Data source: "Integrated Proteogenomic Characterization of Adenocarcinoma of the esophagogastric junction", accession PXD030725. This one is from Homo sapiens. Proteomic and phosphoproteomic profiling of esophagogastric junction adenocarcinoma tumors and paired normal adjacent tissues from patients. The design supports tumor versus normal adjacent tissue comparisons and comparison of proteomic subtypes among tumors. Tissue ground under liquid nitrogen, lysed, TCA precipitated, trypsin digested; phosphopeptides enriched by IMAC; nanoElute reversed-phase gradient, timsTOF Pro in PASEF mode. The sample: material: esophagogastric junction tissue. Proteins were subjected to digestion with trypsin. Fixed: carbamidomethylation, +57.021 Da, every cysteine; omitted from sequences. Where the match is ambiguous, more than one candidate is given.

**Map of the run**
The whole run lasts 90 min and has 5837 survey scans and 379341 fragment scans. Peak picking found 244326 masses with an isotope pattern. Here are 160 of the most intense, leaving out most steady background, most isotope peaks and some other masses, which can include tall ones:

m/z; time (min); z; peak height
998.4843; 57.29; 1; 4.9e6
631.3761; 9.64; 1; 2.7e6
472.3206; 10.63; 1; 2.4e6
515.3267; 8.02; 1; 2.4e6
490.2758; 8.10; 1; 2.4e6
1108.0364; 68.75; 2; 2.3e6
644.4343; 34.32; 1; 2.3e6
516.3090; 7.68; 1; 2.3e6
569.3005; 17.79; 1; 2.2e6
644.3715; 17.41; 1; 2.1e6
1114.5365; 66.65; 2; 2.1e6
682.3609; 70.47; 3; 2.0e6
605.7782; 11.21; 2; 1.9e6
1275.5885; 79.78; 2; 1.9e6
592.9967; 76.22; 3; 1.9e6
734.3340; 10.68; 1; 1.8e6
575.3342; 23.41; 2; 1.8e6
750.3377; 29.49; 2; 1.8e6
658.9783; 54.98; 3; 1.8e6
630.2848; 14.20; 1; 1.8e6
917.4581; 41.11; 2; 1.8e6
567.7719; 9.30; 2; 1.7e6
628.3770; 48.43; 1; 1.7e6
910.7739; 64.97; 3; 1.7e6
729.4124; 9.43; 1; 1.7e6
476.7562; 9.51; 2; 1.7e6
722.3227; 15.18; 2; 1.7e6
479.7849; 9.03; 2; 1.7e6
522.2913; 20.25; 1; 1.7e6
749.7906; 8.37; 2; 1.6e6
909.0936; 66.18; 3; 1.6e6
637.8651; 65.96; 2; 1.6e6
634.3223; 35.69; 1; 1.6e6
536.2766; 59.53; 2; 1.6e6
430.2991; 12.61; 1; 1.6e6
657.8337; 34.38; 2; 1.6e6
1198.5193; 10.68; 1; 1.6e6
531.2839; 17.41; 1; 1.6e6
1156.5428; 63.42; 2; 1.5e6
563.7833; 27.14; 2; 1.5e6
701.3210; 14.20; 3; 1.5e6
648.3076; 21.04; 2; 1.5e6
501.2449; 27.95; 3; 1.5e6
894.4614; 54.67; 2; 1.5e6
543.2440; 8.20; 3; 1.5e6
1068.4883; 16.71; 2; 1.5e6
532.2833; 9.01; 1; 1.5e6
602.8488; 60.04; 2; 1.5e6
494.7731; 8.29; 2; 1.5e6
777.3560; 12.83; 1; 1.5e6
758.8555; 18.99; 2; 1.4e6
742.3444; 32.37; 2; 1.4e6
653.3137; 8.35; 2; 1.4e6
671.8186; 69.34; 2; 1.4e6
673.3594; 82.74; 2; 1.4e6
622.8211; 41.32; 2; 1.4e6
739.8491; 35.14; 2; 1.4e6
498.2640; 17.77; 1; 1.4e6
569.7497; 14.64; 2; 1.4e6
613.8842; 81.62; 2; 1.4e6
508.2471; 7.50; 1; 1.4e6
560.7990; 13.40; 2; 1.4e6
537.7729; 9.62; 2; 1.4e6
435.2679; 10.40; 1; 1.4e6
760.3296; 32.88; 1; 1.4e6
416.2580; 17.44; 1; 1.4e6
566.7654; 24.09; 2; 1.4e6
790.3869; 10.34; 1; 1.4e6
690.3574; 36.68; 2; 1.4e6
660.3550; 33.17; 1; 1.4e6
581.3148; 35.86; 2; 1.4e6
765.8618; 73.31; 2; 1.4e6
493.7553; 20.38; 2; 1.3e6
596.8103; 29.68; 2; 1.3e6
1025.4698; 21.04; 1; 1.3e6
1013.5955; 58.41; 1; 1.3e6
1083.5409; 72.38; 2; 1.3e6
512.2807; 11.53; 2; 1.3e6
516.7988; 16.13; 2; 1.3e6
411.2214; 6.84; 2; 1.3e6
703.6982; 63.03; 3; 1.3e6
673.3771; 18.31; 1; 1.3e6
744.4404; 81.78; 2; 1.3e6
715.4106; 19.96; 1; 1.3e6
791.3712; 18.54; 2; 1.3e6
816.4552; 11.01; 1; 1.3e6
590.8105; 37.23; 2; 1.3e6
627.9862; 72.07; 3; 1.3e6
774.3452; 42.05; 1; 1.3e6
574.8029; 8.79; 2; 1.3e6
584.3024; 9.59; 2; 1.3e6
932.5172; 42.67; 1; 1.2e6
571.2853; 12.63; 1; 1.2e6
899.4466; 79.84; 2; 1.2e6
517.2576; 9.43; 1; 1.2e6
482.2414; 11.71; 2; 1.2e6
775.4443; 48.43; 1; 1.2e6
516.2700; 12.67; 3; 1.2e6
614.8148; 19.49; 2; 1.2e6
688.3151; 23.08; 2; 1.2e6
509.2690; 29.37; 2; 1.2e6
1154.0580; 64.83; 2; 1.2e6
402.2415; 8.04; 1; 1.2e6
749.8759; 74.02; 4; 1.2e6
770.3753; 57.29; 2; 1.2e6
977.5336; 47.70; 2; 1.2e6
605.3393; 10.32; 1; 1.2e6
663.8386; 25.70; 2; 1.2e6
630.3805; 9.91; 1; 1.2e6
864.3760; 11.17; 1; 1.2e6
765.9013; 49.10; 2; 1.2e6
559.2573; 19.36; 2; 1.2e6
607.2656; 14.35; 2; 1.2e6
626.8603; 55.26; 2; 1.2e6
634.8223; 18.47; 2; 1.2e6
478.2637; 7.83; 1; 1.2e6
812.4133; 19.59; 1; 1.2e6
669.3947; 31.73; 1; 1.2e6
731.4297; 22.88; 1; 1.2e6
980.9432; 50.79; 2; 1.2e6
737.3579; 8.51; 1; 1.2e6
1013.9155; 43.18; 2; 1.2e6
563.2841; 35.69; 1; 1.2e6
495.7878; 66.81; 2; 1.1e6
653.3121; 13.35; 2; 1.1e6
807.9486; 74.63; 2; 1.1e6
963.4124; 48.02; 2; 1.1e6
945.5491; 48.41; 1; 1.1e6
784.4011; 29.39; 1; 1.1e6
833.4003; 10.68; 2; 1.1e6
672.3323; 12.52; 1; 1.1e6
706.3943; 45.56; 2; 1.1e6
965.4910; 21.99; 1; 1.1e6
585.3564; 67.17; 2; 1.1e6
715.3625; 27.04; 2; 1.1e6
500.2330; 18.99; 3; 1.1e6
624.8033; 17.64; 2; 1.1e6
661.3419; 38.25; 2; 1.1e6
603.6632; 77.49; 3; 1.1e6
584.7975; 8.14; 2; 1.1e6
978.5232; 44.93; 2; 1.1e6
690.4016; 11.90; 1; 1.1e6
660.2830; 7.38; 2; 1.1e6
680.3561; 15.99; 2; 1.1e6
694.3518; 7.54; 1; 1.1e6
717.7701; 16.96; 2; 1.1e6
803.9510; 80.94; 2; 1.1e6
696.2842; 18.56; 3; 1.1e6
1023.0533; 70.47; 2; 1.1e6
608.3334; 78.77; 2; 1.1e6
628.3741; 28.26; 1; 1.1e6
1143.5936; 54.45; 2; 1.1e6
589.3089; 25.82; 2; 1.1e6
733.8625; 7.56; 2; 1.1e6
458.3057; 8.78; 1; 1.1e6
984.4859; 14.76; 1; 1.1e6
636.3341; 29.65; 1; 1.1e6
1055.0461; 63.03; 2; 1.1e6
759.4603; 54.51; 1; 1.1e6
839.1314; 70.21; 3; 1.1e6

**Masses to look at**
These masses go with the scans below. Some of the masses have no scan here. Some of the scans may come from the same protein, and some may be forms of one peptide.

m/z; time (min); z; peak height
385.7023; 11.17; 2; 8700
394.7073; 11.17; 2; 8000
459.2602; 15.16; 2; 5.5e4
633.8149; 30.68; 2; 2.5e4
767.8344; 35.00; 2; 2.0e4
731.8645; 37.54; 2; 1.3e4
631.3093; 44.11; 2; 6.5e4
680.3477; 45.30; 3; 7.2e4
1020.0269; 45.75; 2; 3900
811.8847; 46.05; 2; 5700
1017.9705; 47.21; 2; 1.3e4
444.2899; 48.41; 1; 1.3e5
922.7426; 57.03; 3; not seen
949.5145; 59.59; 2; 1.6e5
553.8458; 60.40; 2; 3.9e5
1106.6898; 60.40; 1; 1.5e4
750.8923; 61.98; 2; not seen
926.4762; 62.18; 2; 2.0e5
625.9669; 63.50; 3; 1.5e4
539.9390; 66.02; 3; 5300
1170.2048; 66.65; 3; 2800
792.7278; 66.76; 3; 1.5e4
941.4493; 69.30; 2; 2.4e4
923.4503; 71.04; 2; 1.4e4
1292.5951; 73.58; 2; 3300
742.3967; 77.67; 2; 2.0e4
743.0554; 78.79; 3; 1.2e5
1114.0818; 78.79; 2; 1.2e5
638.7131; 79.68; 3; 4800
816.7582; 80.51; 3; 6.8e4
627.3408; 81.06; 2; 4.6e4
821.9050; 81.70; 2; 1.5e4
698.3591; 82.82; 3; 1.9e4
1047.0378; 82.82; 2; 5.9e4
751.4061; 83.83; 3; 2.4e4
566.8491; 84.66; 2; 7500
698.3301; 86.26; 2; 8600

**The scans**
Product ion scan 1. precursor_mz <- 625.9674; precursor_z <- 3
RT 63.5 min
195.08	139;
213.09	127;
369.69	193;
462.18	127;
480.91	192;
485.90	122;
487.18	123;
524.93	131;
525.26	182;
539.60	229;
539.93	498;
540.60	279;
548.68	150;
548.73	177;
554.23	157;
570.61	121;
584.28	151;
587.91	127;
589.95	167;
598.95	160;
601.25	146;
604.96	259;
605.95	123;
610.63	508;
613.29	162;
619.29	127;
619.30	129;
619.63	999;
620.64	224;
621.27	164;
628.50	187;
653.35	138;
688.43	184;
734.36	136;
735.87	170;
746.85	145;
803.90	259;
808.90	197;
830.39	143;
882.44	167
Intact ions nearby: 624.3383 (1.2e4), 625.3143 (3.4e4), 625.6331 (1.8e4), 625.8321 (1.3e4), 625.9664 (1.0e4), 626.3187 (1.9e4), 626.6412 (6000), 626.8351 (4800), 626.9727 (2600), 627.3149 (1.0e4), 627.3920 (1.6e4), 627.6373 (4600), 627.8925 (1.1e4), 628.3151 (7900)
Fragment annotation: none
Match: none found

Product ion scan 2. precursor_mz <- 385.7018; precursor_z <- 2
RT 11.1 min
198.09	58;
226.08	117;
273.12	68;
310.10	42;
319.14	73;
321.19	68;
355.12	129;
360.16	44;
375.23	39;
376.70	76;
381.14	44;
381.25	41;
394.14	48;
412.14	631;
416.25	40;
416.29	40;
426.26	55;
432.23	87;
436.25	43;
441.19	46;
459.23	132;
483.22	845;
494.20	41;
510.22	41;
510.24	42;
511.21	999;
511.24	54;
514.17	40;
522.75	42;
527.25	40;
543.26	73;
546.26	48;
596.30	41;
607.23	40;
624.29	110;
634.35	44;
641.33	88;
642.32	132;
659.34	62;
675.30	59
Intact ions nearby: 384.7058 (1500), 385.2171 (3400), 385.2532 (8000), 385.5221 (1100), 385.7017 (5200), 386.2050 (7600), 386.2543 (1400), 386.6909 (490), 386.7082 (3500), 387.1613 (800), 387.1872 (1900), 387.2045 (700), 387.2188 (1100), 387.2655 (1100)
Fragment annotation: none
Match: no reliable match

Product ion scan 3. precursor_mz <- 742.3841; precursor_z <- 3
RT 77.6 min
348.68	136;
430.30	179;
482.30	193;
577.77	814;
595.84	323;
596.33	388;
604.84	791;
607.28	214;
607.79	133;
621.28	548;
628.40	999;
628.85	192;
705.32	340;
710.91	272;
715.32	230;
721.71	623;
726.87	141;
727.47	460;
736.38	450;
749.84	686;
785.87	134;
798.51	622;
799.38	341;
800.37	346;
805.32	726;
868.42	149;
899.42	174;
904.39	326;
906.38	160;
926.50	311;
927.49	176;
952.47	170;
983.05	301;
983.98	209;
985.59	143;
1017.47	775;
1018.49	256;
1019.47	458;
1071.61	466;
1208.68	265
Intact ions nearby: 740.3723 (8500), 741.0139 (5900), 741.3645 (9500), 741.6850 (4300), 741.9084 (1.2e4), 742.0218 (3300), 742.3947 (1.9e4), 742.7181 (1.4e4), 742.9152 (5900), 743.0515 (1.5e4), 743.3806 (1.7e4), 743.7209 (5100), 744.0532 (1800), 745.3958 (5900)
Fragment annotation: none
Match: no peptide assigned

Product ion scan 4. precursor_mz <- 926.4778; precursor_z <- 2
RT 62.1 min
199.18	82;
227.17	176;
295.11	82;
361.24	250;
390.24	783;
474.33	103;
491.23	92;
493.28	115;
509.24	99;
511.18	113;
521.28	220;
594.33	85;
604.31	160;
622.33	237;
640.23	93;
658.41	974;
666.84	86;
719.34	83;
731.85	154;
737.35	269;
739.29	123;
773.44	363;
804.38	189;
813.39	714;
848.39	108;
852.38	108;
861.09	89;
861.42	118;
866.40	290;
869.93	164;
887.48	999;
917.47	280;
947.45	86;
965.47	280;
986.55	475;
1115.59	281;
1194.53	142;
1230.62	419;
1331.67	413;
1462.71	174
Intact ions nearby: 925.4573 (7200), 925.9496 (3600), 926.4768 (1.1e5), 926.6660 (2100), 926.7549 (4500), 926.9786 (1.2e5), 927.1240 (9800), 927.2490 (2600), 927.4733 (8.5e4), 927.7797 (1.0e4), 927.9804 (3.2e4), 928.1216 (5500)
Fragment annotation: [(361.24, "y3 +TIK"), (474.33, "y4 +L"), (658.41, "y6 +PS"), (773.44, "y7 +D"), (887.48, "y8 +N"), (986.55, "y9 +V"), (1115.59, "y10 +E"), (1230.62, "y11 +D"), (1331.67, "y12 +T"), (1462.71, "y13 +M"), (731.85, "y13^2"), (813.39, "y14^2 +Y"), (869.93, "y15^2 +L"), (227.17, "b2 +IL"), (390.24, "b3 +Y"), (521.28, "b4 +M"), (622.33, "b5 +T"), (737.35, "b6 +D"), (866.40, "b7 +E"), (965.47, "b8 +V"), (1194.53, "b10 +ND"), (804.38, "y14-H2O^2"), (861.42, "y15-NH3^2"), (604.31, "b5-H2O"), (719.34, "b6-H2O"), (848.39, "b7-H2O"), (947.45, "b8-H2O"), (199.18, "a2"), (594.33, "a5"), (917.47, "precursor-H2O^2"), (295.11, "internal YM"), (509.24, "internal LYMT"), (511.18, "internal YMTD")]
Match: ILYMTDEVNDPSLTIK - 0.99

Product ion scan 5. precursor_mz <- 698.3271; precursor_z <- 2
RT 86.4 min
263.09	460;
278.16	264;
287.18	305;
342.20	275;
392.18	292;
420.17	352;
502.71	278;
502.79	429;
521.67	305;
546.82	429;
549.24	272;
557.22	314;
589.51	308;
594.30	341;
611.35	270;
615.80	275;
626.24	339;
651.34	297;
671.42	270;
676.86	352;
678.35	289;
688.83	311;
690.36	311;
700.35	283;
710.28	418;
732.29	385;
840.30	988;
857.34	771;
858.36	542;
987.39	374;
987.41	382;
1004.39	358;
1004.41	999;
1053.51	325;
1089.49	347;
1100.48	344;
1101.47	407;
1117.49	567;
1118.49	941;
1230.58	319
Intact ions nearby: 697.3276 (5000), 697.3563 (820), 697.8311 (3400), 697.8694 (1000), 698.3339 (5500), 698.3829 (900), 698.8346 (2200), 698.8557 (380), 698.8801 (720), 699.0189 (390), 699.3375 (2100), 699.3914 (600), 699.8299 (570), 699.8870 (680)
Fragment annotation: [(1053.51, "y8"), (710.28, "b6"), (857.34, "b7 +F"), (1004.41, "b8 +F"), (502.71, "b8^2"), (1117.49, "b9 +L"), (1230.58, "b10 +L"), (615.80, "b10^2"), (840.30, "b7-NH3"), (420.17, "b7-H2O^2"), (987.39, "b8-NH3"), (1100.48, "b9-NH3"), (1089.49, "a9")]
Match: QDVDHDFFLLF - 0.99

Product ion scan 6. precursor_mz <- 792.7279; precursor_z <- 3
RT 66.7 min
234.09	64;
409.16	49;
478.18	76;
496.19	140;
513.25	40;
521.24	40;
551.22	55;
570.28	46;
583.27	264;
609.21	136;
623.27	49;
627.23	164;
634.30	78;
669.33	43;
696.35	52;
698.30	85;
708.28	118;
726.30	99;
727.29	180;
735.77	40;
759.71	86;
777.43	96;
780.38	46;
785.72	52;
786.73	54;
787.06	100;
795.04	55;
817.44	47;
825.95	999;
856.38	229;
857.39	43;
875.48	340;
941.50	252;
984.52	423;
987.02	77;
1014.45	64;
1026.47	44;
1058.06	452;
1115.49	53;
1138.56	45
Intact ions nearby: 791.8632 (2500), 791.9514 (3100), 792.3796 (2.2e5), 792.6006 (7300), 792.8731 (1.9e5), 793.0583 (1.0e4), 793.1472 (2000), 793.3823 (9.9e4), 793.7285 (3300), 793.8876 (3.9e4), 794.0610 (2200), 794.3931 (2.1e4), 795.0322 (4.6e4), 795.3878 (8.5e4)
Fragment annotation: [(777.43, "y13^2"), (825.95, "y14^2 +P"), (875.48, "y15^2 +V"), (984.52, "y17^2 +SM"), (1058.06, "y18^2 +F"), (409.16, "b3 +TCF"), (496.19, "b4 +S"), (627.23, "b5 +M"), (726.30, "b6 +V"), (817.44, "y14-NH3^2"), (478.18, "b4-H2O"), (609.21, "b5-H2O"), (708.28, "b6-H2O"), (234.09, "a2"), (698.30, "a6"), (786.73, "precursor-H2O^3"), (787.06, "precursor-NH3^3")]
Match: TCFSMVPALQQELDSRPQLR - 0.90

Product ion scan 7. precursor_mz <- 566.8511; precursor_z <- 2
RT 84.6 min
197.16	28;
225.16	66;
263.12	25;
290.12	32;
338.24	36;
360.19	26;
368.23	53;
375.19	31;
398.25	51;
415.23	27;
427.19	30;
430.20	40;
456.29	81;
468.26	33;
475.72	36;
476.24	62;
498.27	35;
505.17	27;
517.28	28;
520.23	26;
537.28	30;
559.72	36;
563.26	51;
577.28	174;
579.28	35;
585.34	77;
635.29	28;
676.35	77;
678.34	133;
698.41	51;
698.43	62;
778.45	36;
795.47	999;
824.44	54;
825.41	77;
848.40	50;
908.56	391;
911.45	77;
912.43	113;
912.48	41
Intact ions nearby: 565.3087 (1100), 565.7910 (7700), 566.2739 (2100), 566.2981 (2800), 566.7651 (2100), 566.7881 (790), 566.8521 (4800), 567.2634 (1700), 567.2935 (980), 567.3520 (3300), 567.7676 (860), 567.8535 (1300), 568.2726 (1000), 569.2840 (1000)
Fragment annotation: [(456.29, "y4"), (585.34, "y5 +E"), (698.43, "y6 +I"), (795.47, "y7 +P"), (398.25, "y7^2"), (908.56, "y8 +L"), (225.16, "b2 +(+26)-VV"), (338.24, "b3 +L"), (368.23, "y3-NH3"), (778.45, "y7-NH3")]
Match: (+26)-VVLPIEAPIR - 0.80

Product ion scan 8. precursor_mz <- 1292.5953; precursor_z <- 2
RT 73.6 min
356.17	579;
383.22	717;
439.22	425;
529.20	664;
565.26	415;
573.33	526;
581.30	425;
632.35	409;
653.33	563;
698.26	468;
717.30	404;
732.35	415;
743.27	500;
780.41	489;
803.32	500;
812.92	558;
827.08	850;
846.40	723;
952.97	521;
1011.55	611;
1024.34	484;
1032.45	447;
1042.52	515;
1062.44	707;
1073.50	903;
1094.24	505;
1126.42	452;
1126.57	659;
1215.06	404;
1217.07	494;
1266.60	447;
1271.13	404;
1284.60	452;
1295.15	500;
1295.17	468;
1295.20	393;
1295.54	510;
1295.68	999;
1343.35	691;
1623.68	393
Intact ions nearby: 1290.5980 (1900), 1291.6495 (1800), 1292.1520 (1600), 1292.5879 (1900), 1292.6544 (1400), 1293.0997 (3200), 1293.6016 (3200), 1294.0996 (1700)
Fragment annotation: [(1032.45, "b11")]
Match: GTEVDIASGMAIEGMCYAQNIPTR - 0.55

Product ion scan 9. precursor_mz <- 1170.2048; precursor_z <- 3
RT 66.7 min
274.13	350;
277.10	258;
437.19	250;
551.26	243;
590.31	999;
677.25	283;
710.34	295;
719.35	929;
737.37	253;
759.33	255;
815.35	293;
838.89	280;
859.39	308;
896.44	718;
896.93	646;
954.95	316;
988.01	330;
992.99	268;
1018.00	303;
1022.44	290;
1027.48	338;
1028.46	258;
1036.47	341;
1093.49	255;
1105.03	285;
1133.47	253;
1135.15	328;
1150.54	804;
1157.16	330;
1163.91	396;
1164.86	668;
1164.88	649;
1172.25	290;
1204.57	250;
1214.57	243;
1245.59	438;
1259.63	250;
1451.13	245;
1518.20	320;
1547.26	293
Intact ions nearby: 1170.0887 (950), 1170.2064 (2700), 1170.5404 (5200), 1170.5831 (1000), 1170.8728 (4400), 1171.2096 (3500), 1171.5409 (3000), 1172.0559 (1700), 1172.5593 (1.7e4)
Fragment annotation: [(590.31, "y5"), (737.37, "y6 +F"), (719.35, "y12^2"), (896.44, "y16^2"), (1018.00, "y18^2 +QD"), (437.19, "b3 +SWY"), (859.39, "b15^2"), (1036.47, "b19^2"), (1093.49, "b20^2 +N"), (710.34, "y12-H2O^2"), (1027.48, "b19-H2O^2"), (1451.13, "b26-H2O^2")]
Match: SWYLEENVATHGSQDPGSINLQDETFLESNK - 0.60

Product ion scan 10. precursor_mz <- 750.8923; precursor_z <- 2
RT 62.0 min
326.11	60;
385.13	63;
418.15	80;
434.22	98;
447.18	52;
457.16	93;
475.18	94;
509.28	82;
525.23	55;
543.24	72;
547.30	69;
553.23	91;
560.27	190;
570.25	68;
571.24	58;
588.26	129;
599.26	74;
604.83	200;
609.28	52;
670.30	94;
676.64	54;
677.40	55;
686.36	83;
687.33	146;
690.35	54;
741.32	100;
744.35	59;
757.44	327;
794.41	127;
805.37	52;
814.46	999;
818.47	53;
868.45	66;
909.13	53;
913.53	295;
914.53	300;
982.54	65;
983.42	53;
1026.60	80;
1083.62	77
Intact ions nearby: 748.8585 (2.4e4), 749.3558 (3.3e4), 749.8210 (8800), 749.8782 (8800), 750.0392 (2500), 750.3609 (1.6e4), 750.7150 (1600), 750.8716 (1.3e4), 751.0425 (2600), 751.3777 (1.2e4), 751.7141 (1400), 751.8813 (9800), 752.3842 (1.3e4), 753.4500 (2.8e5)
Fragment annotation: [(434.22, "y3 +VCR"), (547.30, "y4 +L"), (757.44, "y6 +PL"), (814.46, "y7 +G"), (913.53, "y8 +V"), (1026.60, "y9 +L"), (1083.62, "y10 +G"), (418.15, "b4"), (475.18, "b5 +G"), (588.26, "b6 +L"), (687.33, "b7 +V"), (744.35, "b8 +G"), (457.16, "b5-H2O"), (570.25, "b6-H2O"), (571.24, "b6-NH3"), (670.30, "b7-NH3"), (447.18, "a5"), (560.27, "a6"), (914.53, "y8 13C")]
Match: DTNSGLVGPLLVCR - 0.99

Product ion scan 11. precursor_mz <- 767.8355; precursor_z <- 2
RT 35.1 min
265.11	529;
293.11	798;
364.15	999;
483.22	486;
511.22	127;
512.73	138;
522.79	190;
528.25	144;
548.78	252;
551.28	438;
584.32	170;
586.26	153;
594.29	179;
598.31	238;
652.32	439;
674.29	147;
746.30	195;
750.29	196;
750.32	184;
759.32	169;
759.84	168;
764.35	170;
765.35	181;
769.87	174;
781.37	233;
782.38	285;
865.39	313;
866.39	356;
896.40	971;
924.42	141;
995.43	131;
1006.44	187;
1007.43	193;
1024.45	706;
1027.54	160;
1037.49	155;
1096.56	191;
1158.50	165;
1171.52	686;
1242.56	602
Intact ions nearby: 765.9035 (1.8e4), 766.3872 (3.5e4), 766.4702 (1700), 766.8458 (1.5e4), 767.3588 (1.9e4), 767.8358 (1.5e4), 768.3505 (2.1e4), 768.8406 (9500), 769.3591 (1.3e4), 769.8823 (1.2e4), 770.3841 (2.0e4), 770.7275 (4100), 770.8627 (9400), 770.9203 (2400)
Fragment annotation: [(551.28, "y4"), (652.32, "y5 +T"), (781.37, "y6 +E"), (896.40, "y7 +D"), (1024.45, "y8 +Q"), (512.73, "y8^2"), (1171.52, "y9 +F"), (586.26, "y9^2"), (1242.56, "y10 +A"), (293.11, "b2 +YE"), (364.15, "b3 +A"), (511.22, "b4 +F"), (764.35, "y6-NH3"), (1006.44, "y8-H2O"), (1007.43, "y8-NH3"), (265.11, "a2"), (483.22, "a4"), (759.32, "precursor-NH3^2")]
Match: YEAFQDETFQEK - 0.99

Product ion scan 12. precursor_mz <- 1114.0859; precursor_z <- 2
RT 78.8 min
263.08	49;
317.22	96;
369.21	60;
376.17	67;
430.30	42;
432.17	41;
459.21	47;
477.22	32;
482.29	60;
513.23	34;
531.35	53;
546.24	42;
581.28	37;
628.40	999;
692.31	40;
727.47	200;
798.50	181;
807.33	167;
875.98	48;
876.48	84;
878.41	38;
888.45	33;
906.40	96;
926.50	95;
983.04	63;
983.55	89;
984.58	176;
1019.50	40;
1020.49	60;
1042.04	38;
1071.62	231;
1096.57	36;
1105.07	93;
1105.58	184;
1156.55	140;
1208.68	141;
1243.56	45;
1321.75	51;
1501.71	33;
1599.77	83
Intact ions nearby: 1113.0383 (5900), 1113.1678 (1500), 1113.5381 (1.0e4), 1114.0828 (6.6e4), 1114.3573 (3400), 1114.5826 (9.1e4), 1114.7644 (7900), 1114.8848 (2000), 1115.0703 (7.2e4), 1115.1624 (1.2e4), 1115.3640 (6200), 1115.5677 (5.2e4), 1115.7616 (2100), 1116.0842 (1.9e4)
Fragment annotation: [(317.22, "y3 +GLK"), (430.30, "y4 +L"), (531.35, "y5 +T"), (628.40, "y6 +P"), (727.47, "y7 +V"), (798.50, "y8 +A"), (984.58, "y9 +W"), (1071.62, "y10 +S"), (1208.68, "y11 +H"), (1321.75, "y12 +L"), (875.98, "y16^2"), (926.50, "y17^2 +T"), (983.04, "y18^2 +I"), (263.08, "b2 +MM"), (376.17, "b3 +I"), (477.22, "b4 +T"), (692.31, "b6 +SQ"), (807.33, "b7 +D"), (906.40, "b8 +V"), (1019.50, "b9 +L"), (1156.55, "b10 +H"), (1243.56, "b11 +S"), (1599.77, "b14 +WAV"), (459.21, "b4-H2O"), (546.24, "b5-H2O"), (878.41, "a8"), (1105.07, "precursor-H2O^2"), (1105.58, "precursor-NH3^2"), (369.21, "internal AVPT"), (432.17, "internal TSQD"), (482.29, "internal PTLGL"), (876.48, "y16^2 13C"), (983.55, "y18^2 13C")]
Match: MMITSQDVLHSWAVPTLGLK - 0.99

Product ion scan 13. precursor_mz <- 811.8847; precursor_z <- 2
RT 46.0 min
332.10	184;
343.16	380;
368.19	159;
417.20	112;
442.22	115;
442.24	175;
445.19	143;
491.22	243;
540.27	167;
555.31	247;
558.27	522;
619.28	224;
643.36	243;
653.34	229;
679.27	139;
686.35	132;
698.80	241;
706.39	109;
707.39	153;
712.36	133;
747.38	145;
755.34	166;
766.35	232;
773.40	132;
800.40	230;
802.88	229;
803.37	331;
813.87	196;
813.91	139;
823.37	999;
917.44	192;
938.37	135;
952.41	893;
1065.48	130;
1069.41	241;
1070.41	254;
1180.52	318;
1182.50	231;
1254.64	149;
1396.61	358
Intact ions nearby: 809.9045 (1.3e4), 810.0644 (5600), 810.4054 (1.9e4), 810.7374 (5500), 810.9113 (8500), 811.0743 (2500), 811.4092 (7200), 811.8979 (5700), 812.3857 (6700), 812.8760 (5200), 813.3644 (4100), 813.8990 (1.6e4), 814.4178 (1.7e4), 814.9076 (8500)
Fragment annotation: [(491.22, "y4"), (619.28, "y5 +Q"), (766.35, "y6 +F"), (823.37, "y7 +G"), (952.41, "y8 +E"), (1065.48, "y9 +I"), (1180.52, "y10 +D"), (1396.61, "y12 +SE"), (698.80, "y12^2"), (755.34, "y13^2 +L"), (558.27, "b5"), (800.40, "b7 +IE"), (540.27, "b5-H2O"), (653.34, "b6-H2O"), (802.88, "precursor-H2O^2"), (803.37, "precursor-NH3^2"), (445.19, "internal LSED")]
Match: LLSEDIEGFQDSNR - 0.99

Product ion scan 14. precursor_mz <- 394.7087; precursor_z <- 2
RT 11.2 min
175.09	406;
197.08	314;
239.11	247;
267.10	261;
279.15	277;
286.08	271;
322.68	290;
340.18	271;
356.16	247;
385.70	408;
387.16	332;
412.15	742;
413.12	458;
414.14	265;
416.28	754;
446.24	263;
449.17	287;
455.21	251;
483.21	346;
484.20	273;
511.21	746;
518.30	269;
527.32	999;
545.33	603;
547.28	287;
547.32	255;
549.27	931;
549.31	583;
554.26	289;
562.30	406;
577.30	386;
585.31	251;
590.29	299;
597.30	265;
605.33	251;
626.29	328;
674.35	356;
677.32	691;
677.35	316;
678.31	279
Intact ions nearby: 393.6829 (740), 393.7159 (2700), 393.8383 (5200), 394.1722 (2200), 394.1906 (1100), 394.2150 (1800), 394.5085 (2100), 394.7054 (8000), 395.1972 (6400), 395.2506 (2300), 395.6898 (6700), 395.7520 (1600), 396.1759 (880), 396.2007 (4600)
Fragment annotation: [(416.28, "y4"), (545.33, "y5 +E"), (527.32, "y5-H2O"), (412.15, "b4-H2O"), (511.21, "b5-H2O"), (385.70, "precursor-H2O^2")]
Match: QDEGVLK - 0.90

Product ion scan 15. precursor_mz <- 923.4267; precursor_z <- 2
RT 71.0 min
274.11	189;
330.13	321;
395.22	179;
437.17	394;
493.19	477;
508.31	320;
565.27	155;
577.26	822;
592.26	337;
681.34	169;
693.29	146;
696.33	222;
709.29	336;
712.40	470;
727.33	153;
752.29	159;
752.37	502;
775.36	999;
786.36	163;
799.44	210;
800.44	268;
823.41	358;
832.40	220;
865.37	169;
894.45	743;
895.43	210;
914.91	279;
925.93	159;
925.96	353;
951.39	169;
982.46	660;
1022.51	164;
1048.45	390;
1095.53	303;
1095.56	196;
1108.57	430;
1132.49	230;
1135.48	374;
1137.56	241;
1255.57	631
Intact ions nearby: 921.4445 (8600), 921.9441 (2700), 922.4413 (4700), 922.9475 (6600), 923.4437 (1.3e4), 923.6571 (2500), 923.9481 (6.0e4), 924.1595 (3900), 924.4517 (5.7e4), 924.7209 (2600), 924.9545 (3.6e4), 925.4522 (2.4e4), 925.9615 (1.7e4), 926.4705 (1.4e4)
Fragment annotation: [(681.34, "y5"), (752.37, "y6 +A"), (823.41, "y7 +A"), (894.45, "y8 +A"), (1022.51, "y9 +Q"), (786.36, "y14^2"), (274.11, "b2 +SW"), (709.29, "b6"), (951.39, "b8 +NQ"), (696.33, "y13-NH3^2")]
Match: SWYSNANQAAAMLDFR selected as M+1 - 0.90

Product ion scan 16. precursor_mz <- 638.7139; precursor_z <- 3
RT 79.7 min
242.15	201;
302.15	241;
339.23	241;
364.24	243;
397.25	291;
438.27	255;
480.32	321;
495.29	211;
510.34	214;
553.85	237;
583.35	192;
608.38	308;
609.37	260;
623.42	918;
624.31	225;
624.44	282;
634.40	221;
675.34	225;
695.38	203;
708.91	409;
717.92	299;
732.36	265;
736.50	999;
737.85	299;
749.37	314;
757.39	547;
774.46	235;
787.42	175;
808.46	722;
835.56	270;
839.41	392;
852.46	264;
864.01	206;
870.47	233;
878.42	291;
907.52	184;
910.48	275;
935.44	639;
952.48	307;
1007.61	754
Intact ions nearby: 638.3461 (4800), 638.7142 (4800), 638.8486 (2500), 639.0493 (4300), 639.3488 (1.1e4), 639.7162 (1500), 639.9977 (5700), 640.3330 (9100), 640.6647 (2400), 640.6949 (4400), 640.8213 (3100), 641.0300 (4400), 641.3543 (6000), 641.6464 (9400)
Fragment annotation: [(397.25, "y3 +HLK"), (510.34, "y4 +I"), (623.42, "y5 +L"), (736.50, "y6 +I"), (835.56, "y7 +V"), (1007.61, "y9 +GD"), (553.85, "y10^2 +V"), (717.92, "y13^2 +QAE"), (774.46, "y14^2 +L"), (480.32, "b5"), (608.38, "b6 +Q"), (808.46, "b8 +AE"), (907.52, "b9 +V"), (609.37, "y11-H2O^2"), (708.91, "y13-H2O^2"), (864.01, "y16-NH3^2"), (242.15, "internal LQ"), (438.27, "internal PVLQ")]
Match: LGPVLQAEVGDVILIHLK - 0.99

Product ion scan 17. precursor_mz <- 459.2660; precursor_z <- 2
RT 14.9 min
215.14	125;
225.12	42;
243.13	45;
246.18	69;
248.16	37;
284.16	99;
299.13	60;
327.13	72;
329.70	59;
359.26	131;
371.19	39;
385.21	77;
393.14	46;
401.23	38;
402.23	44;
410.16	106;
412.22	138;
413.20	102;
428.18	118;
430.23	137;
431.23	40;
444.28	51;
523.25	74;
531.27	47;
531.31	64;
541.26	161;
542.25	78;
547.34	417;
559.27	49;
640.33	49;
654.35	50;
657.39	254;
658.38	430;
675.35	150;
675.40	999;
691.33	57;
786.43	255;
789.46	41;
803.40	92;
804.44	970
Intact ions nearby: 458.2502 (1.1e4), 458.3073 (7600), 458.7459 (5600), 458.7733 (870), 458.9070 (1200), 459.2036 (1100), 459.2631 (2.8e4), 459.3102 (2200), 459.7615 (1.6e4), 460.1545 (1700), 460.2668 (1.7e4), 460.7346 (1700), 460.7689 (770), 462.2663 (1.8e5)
Fragment annotation: [(246.18, "y2 +VK"), (359.26, "y3 +I"), (547.34, "y5 +ST"), (675.40, "y6 +Q"), (804.44, "y7 +E"), (243.13, "b2 +LE"), (371.19, "b3 +Q"), (559.27, "b5 +ST"), (657.39, "y6-H2O"), (658.38, "y6-NH3"), (329.70, "y6-NH3^2"), (786.43, "y7-H2O"), (225.12, "b2-H2O"), (541.26, "b5-H2O"), (542.25, "b5-NH3"), (654.35, "b6-H2O"), (215.14, "a2"), (531.27, "a5"), (401.23, "internal STIV"), (430.23, "internal QSTI")]
Match: LEQSTIVK - 0.99

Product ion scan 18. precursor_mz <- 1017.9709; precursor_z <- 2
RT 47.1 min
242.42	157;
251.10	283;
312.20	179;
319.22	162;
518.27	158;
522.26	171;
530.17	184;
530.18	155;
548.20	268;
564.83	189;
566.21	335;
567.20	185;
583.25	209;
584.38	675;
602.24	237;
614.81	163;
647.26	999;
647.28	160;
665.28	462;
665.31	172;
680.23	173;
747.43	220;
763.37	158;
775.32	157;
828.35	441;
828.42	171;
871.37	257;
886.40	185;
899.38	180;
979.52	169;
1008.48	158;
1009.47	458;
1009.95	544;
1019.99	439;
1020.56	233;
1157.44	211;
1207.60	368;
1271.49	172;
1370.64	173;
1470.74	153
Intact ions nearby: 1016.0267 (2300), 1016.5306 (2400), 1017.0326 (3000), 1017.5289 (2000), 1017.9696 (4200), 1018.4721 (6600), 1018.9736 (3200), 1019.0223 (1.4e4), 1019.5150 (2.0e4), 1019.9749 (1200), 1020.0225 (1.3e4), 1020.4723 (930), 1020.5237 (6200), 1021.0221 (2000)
Fragment annotation: [(584.38, "y6"), (747.43, "y7 +Y"), (1207.60, "y12"), (1370.64, "y13 +Y"), (566.21, "b5"), (665.28, "b6 +V"), (828.35, "b7 +Y"), (548.20, "b5-H2O"), (647.26, "b6-H2O"), (1271.49, "b12-NH3"), (251.10, "a2"), (1009.47, "precursor-NH3^2")]
Match: DYEGTVYNDGSSYPGLVAK - 0.85

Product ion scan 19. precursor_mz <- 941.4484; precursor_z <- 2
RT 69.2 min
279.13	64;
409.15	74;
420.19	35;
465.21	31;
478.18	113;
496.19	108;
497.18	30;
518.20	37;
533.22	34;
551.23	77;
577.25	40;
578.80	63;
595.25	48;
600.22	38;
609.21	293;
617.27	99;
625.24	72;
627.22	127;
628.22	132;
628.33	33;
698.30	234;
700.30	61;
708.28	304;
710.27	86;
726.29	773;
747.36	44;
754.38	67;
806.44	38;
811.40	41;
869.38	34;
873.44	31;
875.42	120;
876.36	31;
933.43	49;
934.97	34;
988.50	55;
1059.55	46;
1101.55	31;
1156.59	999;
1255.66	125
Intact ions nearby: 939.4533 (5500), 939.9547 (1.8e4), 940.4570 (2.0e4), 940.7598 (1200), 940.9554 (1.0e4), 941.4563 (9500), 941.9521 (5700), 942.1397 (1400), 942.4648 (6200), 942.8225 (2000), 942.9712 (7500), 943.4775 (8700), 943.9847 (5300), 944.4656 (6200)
Compared with scan 6, the neutral mass is about 494.28 Da lighter. The peaks in common include that scan's b3, b4, b5 and b6. Moved by the same mass, divided by the ion's charge: that scan's y14^2 to 578.80 (y10^2 here).
Fragment annotation: [(747.36, "y6"), (875.42, "y7 +Q"), (988.50, "y8 +L"), (1059.55, "y9 +A"), (1156.59, "y10 +P"), (578.80, "y10^2"), (1255.66, "y11 +V"), (409.15, "b3 +TCF"), (496.19, "b4 +S"), (627.22, "b5 +M"), (726.29, "b6 +V"), (478.18, "b4-H2O"), (609.21, "b5-H2O"), (708.28, "b6-H2O"), (698.30, "a6"), (465.21, "internal FSMV")]
Match: TCFSMVPALQQELDSR - 0.99

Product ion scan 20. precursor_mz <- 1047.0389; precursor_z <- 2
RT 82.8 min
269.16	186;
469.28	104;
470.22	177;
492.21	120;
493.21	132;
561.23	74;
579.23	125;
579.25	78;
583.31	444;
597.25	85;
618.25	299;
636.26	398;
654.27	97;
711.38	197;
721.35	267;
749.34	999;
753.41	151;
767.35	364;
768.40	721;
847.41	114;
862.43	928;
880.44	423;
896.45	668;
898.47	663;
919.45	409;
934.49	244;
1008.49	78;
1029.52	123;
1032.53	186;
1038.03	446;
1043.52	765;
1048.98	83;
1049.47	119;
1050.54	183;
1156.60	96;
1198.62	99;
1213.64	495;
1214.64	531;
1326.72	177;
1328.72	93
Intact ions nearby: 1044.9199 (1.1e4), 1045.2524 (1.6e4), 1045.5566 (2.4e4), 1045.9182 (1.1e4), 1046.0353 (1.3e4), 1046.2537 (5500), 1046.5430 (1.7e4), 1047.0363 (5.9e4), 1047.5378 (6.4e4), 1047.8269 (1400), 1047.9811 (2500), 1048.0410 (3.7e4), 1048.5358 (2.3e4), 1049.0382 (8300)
Fragment annotation: [(269.16, "y2 +LH"), (469.28, "y4 +SL"), (583.31, "y5 +N"), (711.38, "y6 +Q"), (768.40, "y7 +G"), (896.45, "y8 +Q"), (1043.52, "y9 +F"), (1156.60, "y10 +L"), (1213.64, "y11 +G"), (1326.72, "y12 +L"), (898.47, "y17^2"), (597.25, "b6"), (654.27, "b7 +G"), (767.35, "b8 +L"), (880.44, "b9 +L"), (1050.54, "b11 +GL"), (492.21, "b5-H2O"), (636.26, "b7-H2O"), (749.34, "b8-H2O"), (862.43, "b9-H2O"), (919.45, "b10-H2O"), (1032.53, "b11-H2O"), (1038.03, "precursor-H2O^2"), (470.22, "internal PDSGL"), (1214.64, "y11 13C")]
Match: EPAPDSGLLGLFQGQNSLLH - 0.99

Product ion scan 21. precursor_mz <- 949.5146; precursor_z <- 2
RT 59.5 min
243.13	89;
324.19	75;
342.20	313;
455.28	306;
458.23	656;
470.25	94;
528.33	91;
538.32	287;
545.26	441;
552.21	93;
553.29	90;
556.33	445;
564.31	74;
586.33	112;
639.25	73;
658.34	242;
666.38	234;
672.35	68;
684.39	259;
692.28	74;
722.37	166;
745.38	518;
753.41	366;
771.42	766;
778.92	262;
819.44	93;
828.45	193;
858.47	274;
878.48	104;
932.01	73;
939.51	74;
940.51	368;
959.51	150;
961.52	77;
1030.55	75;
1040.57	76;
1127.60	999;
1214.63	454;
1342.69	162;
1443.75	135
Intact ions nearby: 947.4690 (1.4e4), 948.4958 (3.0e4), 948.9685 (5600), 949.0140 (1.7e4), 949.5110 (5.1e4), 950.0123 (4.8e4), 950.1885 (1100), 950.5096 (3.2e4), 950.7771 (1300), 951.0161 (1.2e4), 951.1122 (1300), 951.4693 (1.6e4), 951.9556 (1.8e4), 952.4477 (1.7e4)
Fragment annotation: none
Match: no reliable match

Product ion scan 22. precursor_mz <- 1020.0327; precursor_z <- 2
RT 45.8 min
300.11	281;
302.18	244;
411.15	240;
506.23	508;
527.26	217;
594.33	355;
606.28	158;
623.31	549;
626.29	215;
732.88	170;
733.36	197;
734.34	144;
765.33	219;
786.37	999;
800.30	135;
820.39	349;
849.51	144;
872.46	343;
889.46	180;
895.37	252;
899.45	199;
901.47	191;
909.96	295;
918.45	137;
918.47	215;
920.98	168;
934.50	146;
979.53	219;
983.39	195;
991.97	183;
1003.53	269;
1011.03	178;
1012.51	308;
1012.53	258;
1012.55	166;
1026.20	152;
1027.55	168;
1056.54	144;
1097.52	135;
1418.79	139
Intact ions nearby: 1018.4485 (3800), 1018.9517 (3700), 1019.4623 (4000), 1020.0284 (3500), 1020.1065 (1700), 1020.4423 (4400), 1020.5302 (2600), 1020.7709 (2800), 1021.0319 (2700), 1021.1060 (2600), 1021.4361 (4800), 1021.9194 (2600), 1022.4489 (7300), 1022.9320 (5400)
Fragment annotation: [(594.33, "y6"), (1012.51, "y10"), (411.15, "b4"), (623.31, "b6 +IV"), (786.37, "b7 +Y"), (899.45, "b8 +L"), (1027.55, "b9 +K"), (918.47, "b17^2"), (506.23, "b5-H2O"), (909.96, "b17-NH3^2"), (1011.03, "precursor-H2O^2")]
Match: GEHSIVYLKPSYAFGSVGK - 0.90

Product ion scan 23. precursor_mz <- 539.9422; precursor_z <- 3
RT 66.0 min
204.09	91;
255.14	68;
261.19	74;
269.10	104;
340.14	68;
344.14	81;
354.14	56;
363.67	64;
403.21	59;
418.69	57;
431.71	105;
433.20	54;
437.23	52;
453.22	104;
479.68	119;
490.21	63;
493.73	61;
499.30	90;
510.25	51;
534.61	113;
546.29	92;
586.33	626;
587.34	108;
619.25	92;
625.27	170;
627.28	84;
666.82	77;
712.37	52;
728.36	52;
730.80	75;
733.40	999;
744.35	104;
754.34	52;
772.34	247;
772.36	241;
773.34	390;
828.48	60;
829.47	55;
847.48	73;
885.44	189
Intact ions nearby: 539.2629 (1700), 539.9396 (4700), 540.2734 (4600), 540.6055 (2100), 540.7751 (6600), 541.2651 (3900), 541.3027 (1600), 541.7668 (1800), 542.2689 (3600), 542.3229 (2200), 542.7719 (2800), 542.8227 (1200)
Fragment annotation: [(499.30, "y4"), (586.33, "y5 +S"), (733.40, "y6 +F"), (269.10, "b2 +MH"), (453.22, "b4 +AI"), (625.27, "b6 +N(deam)G"), (772.34, "b7 +F"), (885.44, "b8 +L"), (255.14, "y2-NH3"), (828.48, "y7-H2O"), (754.34, "b7-H2O"), (744.35, "a7")]
Match: MHAIN(deam)GFLFSNLPR - 0.95

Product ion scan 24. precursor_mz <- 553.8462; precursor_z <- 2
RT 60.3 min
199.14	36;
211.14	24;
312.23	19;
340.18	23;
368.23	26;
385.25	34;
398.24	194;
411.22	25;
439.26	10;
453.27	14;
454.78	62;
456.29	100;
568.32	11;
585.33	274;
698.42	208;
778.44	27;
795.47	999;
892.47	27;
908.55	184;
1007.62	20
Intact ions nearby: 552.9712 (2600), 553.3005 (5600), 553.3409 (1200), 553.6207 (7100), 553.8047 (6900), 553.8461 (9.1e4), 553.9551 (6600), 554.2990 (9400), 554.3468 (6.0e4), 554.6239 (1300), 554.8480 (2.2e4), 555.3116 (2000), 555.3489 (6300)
Fragment annotation: [(385.25, "y3 +PIR"), (456.29, "y4 +A"), (585.33, "y5 +E"), (698.42, "y6 +I"), (795.47, "y7 +P"), (398.24, "y7^2"), (908.55, "y8 +L"), (454.78, "y8^2"), (1007.62, "y9 +V"), (199.14, "b2 +VV"), (312.23, "b3 +L"), (368.23, "y3-NH3"), (439.26, "y4-NH3"), (778.44, "y7-NH3"), (211.14, "internal LP"), (340.18, "internal PIE"), (411.22, "internal PIEA"), (453.27, "internal LPIE")]
Match: VVLPIEAPIR - 0.99

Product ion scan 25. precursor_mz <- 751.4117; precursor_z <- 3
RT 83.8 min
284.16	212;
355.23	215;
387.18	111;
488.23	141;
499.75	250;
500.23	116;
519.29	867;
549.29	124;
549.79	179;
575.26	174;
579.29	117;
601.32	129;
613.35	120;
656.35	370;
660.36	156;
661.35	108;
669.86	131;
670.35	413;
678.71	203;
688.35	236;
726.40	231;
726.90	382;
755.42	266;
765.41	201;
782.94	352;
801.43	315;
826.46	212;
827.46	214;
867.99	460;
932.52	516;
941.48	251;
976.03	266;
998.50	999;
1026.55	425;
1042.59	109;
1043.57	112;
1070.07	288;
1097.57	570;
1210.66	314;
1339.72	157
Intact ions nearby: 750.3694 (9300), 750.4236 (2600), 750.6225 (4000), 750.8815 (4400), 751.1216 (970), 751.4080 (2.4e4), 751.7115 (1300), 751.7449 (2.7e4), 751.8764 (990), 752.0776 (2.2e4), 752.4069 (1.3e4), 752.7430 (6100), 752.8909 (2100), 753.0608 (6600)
Fragment annotation: [(519.29, "y4"), (656.35, "y5 +H"), (755.42, "y6 +V"), (826.46, "y7 +A"), (941.48, "y8 +D"), (998.50, "y9 +G"), (499.75, "y9^2"), (1097.57, "y10 +V"), (549.29, "y10^2"), (1210.66, "y11 +L"), (669.86, "y12^2 +Q"), (726.40, "y13^2 +L"), (782.94, "y14^2 +I"), (867.99, "y16^2 +GL"), (932.52, "y17^2 +E"), (976.03, "y18^2 +S"), (1026.55, "y19^2 +T"), (1070.07, "y20^2 +S"), (575.26, "b6"), (688.35, "b7 +L"), (801.43, "b8 +I"), (1042.59, "b10 +LQ"), (661.35, "y12-NH3^2"), (284.16, "b3-H2O"), (500.23, "b5-H2O"), (670.35, "b7-H2O"), (660.36, "a7"), (355.23, "internal ILQ"), (726.90, "y13^2 13C"), (827.46, "y7 13C")]
Match: LSTSEGLILQLVGDAVHPQFK - 0.99

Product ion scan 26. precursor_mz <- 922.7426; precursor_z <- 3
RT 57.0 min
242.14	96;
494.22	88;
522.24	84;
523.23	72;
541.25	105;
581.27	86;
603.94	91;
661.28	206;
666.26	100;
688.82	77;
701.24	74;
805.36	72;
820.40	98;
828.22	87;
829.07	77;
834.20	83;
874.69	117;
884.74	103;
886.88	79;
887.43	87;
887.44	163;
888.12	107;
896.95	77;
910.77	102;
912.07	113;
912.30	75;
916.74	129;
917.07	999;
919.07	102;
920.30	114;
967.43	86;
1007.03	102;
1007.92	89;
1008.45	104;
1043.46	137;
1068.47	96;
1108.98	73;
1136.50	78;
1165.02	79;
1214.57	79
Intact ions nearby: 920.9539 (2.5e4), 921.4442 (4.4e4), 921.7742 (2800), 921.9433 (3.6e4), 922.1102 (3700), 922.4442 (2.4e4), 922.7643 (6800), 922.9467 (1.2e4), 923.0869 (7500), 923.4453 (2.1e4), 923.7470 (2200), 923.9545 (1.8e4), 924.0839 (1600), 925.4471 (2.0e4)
Fragment annotation: [(1043.46, "y11"), (522.24, "y11^2"), (661.28, "y13^2 +DY"), (1007.92, "y18^2"), (916.74, "precursor-H2O^3"), (917.07, "precursor-NH3^3")]
Match: QYFIEAHEIQWDYGPMGHDGSTGK - 0.60

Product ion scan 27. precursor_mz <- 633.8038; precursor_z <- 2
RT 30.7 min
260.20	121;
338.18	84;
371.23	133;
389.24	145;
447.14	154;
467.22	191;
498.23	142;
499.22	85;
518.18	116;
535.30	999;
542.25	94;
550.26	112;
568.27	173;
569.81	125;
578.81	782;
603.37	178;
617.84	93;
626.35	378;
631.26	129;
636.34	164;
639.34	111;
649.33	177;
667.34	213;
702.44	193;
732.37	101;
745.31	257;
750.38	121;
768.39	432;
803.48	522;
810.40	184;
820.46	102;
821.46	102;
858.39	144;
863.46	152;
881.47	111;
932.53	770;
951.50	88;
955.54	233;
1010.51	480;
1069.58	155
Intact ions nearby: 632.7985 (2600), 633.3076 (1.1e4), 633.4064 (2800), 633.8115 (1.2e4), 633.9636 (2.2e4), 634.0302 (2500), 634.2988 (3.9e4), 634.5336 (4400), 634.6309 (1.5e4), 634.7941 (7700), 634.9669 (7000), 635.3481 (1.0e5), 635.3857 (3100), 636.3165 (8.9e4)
Fragment annotation: [(447.14, "y3 +MCH"), (518.18, "y4 +A"), (631.26, "y5 +L"), (745.31, "y6 +N"), (858.39, "y7 +L"), (498.23, "y8^2 +H"), (636.34, "b6"), (820.46, "b8 +LA"), (951.50, "b9 +M"), (821.46, "b8 13C")]
Match: LASHLNLAMCH - 0.99

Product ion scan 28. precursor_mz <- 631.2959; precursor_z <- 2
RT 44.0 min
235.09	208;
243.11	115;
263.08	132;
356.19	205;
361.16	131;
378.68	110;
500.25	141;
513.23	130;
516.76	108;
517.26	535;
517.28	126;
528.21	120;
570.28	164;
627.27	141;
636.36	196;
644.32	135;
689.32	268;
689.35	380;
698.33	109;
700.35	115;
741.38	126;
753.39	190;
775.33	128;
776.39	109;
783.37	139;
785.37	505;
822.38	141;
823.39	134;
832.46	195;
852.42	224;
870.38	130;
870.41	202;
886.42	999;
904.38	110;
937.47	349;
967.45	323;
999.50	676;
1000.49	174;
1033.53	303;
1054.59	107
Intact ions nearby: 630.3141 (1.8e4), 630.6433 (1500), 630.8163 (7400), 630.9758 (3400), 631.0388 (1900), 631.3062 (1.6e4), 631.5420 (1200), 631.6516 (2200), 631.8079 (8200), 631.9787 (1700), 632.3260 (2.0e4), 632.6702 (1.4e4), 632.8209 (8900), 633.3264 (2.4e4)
Fragment annotation: [(243.11, "y2 +HS"), (356.19, "y3 +L"), (570.28, "y5 +DV"), (698.33, "y6 +Q"), (785.37, "y7 +S"), (886.42, "y8 +T"), (999.50, "y9 +I"), (500.25, "y9^2"), (263.08, "b2 +MM"), (235.09, "a2")]
Match: MMITSQDVLHS - 0.99

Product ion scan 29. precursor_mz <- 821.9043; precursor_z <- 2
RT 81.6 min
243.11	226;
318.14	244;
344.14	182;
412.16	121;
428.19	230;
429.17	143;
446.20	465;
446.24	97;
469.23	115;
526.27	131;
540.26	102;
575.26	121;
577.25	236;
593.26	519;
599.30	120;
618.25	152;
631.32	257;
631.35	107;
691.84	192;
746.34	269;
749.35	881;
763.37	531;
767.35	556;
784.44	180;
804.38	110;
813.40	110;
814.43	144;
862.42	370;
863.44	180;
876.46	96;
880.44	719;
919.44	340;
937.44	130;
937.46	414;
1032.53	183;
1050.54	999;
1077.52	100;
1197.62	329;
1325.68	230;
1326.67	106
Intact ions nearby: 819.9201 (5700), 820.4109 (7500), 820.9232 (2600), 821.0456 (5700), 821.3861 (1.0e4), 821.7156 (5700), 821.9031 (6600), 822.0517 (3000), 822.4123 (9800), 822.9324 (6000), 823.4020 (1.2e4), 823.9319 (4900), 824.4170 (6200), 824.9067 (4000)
Relative to scan 20, the neutral mass is about 450.27 Da lighter. The peaks in common include that scan's b8, b9 and b11. Moved by the same mass: scan 20's y9 to 593.26 (y5 here), y11 to 763.37 (y7 here), y12 to 876.46 (y8 here).
Fragment annotation: [(318.14, "y3 +GQN"), (446.20, "y4 +Q"), (593.26, "y5 +F"), (763.37, "y7 +GL"), (876.46, "y8 +L"), (767.35, "b8"), (880.44, "b9 +L"), (937.46, "b10 +G"), (1050.54, "b11 +L"), (1197.62, "b12 +F"), (1325.68, "b13 +Q"), (428.19, "y4-H2O"), (429.17, "y4-NH3"), (746.34, "y7-NH3"), (749.35, "b8-H2O"), (862.42, "b9-H2O"), (919.44, "b10-H2O"), (1032.53, "b11-H2O"), (813.40, "precursor-NH3^2")]
Match: EPAPDSGLLGLFQGQN - 0.90

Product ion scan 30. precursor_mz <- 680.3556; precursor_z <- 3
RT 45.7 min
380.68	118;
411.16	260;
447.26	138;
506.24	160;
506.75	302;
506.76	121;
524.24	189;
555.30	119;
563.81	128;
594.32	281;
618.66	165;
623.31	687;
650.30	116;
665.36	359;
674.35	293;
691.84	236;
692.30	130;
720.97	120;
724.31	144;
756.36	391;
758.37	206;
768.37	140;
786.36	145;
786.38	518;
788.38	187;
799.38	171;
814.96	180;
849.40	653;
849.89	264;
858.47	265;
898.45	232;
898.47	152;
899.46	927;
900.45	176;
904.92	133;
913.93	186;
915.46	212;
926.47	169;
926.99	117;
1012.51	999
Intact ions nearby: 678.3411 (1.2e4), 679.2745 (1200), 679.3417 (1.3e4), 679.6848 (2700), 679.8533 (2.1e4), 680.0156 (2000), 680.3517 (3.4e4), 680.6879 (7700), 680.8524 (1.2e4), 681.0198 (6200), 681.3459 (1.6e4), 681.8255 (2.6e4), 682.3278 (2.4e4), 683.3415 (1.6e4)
The same neutral mass as scan 22, at another charge and at about the same time. The peaks in common include scan 22's b4, b6, b7, b8, y6 and y10.
Fragment annotation: [(447.26, "y5"), (594.32, "y6 +F"), (665.36, "y7 +A"), (915.46, "y9 +SY"), (1012.51, "y10 +P"), (506.76, "y10^2"), (814.96, "y15^2"), (858.47, "y16^2 +S"), (926.99, "y17^2 +H"), (411.16, "b4"), (524.24, "b5 +I"), (623.31, "b6 +V"), (786.38, "b7 +Y"), (899.46, "b8 +L"), (506.24, "b5-H2O"), (768.37, "b7-H2O"), (788.38, "b14-NH3^2"), (674.35, "precursor-H2O^3")]
Match: GEHSIVYLKPSYAFGSVGK - 0.99

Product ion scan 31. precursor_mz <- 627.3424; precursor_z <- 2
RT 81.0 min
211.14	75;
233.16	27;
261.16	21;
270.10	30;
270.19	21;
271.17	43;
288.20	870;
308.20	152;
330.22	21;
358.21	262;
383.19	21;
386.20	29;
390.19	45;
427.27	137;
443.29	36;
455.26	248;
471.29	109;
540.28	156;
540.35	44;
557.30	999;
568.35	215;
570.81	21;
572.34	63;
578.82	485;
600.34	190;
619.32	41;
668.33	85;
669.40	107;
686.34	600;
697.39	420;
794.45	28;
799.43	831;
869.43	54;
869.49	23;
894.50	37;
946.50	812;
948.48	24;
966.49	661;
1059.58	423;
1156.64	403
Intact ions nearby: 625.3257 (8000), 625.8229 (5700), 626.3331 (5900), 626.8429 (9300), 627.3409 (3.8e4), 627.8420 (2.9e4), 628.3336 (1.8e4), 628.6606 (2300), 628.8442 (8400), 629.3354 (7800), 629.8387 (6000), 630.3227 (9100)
Fragment annotation: [(288.20, "y2 +LR"), (557.30, "y5 +PGD"), (686.34, "y6 +E"), (799.43, "y7 +L"), (946.50, "y8 +F"), (1059.58, "y9 +L"), (1156.64, "y10 +P"), (578.82, "y10^2"), (308.20, "b3 +PPL"), (455.26, "b4 +F"), (568.35, "b5 +L"), (697.39, "b6 +E"), (794.45, "b7 +P"), (966.49, "b9 +GD"), (271.17, "y2-NH3"), (386.20, "y3-NH3"), (540.28, "y5-NH3"), (668.33, "y6-H2O"), (948.48, "b9-H2O"), (427.27, "a4"), (540.35, "a5"), (669.40, "a6"), (211.14, "internal PL"), (358.21, "internal PLF"), (383.19, "internal PGDL"), (471.29, "internal PLFL"), (600.34, "internal PLFLE")]
Match: PPLFLEPGDLR - 0.99

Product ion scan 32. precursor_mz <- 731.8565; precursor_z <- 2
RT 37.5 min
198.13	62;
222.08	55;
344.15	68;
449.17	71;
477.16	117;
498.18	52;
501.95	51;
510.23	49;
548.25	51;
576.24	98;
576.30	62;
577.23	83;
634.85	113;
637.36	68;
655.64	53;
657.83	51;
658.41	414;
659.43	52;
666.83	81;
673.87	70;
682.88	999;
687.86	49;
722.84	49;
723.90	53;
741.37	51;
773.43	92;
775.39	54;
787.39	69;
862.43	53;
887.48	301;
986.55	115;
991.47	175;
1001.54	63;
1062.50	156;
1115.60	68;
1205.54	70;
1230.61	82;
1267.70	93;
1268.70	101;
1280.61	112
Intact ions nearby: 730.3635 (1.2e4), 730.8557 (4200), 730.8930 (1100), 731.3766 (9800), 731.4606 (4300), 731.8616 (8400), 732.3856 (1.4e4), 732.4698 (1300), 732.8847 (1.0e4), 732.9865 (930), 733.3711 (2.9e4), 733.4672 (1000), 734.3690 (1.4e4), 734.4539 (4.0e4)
Compared with scan 4, this peptide measures about 389.24 Da lighter. Recurring here: that scan's y6, y7, y8, y9, y10 and y11. Moved by the same mass: scan 4's b7 to 477.16 (b4 here).
Fragment annotation: [(658.41, "y6"), (773.43, "y7 +D"), (887.48, "y8 +N"), (986.55, "y9 +V"), (1115.60, "y10 +E"), (1230.61, "y11 +D"), (477.16, "b4"), (576.24, "b5 +V")]
Match: MTDEVNDPSLTIK - 0.99

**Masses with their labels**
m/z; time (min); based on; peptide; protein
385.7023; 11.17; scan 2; unknown; -
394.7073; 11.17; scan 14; QDEGVLK; FKBP4
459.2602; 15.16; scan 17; LEQSTIVK; FKBP4
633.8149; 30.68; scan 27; LASHLNLAMCH; FKBP4
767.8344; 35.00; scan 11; YEAFQDETFQEK; HEPH
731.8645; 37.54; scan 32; MTDEVNDPSLTIK; MT-CO2
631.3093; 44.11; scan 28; MMITSQDVLHS; MT-CO2
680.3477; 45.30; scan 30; GEHSIVYLKPSYAFGSVGK; FKBP4
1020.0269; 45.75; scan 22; GEHSIVYLKPSYAFGSVGK; FKBP4
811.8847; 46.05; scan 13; LLSEDIEGFQDSNR; HEPH
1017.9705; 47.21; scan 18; DYEGTVYNDGSSYPGLVAK; HEPH
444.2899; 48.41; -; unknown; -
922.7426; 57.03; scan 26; QYFIEAHEIQWDYGPMGHDGSTGK (uncertain); HEPH, if the peptide is right
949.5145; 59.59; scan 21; unknown; -
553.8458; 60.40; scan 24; VVLPIEAPIR; MT-CO2
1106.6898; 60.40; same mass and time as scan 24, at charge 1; VVLPIEAPIR; MT-CO2
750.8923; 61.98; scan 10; DTNSGLVGPLLVCR; HEPH
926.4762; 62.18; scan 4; ILYMTDEVNDPSLTIK; MT-CO2
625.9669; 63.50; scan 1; unknown; -
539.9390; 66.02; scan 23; MHAIN(deam)GFLFSNLPR; HEPH
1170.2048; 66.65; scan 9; SWYLEENVATHGSQDPGSINLQDETFLESNK (uncertain); HEPH, if the peptide is right
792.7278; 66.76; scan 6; TCFSMVPALQQELDSRPQLR; ISOC2
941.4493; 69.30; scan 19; TCFSMVPALQQELDSR; ISOC2
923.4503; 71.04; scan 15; SWYSNANQAAAMLDFR selected as M+1; HEPH
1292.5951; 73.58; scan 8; GTEVDIASGMAIEGMCYAQNIPTR (uncertain); ECHDC2, if the peptide is right
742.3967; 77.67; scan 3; unknown; -
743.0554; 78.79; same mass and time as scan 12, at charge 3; MMITSQDVLHSWAVPTLGLK; MT-CO2
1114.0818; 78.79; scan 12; MMITSQDVLHSWAVPTLGLK; MT-CO2
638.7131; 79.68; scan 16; LGPVLQAEVGDVILIHLK; HEPH
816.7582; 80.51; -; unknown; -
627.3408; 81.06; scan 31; PPLFLEPGDLR; MT-CO2
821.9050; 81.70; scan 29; EPAPDSGLLGLFQGQN; ISOC2
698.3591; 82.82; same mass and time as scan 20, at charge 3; EPAPDSGLLGLFQGQNSLLH; ISOC2
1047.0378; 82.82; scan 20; EPAPDSGLLGLFQGQNSLLH; ISOC2
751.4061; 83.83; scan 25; LSTSEGLILQLVGDAVHPQFK; ISOC2
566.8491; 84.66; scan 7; (+26)-VVLPIEAPIR (uncertain); MT-CO2, if the peptide is right
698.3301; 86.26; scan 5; QDVDHDFFLLF; HEPH

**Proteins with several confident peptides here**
- Scans 4, 12, 24, 28, 31 and 32: 6 peptides of Cytochrome c oxidase subunit 2 (MT-CO2, P00403). These scans cover residues 83-98, 124-134 and 142-171 of its 227 residues. Scan 7 may belong here too.
- Scans 5, 10, 11, 13, 15, 16, 18 and 23: 8 peptides of Hephaestin (HEPH, Q9BQS7). These scans cover residues 99-116, 220-230, 433-444, 492-510, 548-561 and 590-633 of its 1158 residues. Scans 9 and 26 may belong here too.
- Scans 6, 19, 20, 25 and 29: 5 peptides of Isochorismatase domain-containing protein 2 (ISOC2, Q96AB3). These scans cover residues 83-102, 158-178 and 186-205 of its 205 residues.
- Scans 14, 17, 22, 27 and 30: 4 peptides of Peptidyl-prolyl cis-trans isomerase FKBP4 (FKBP4, Q02790). These scans cover residues 29-35, 214-232, 267-274 and 319-329 of its 459 residues.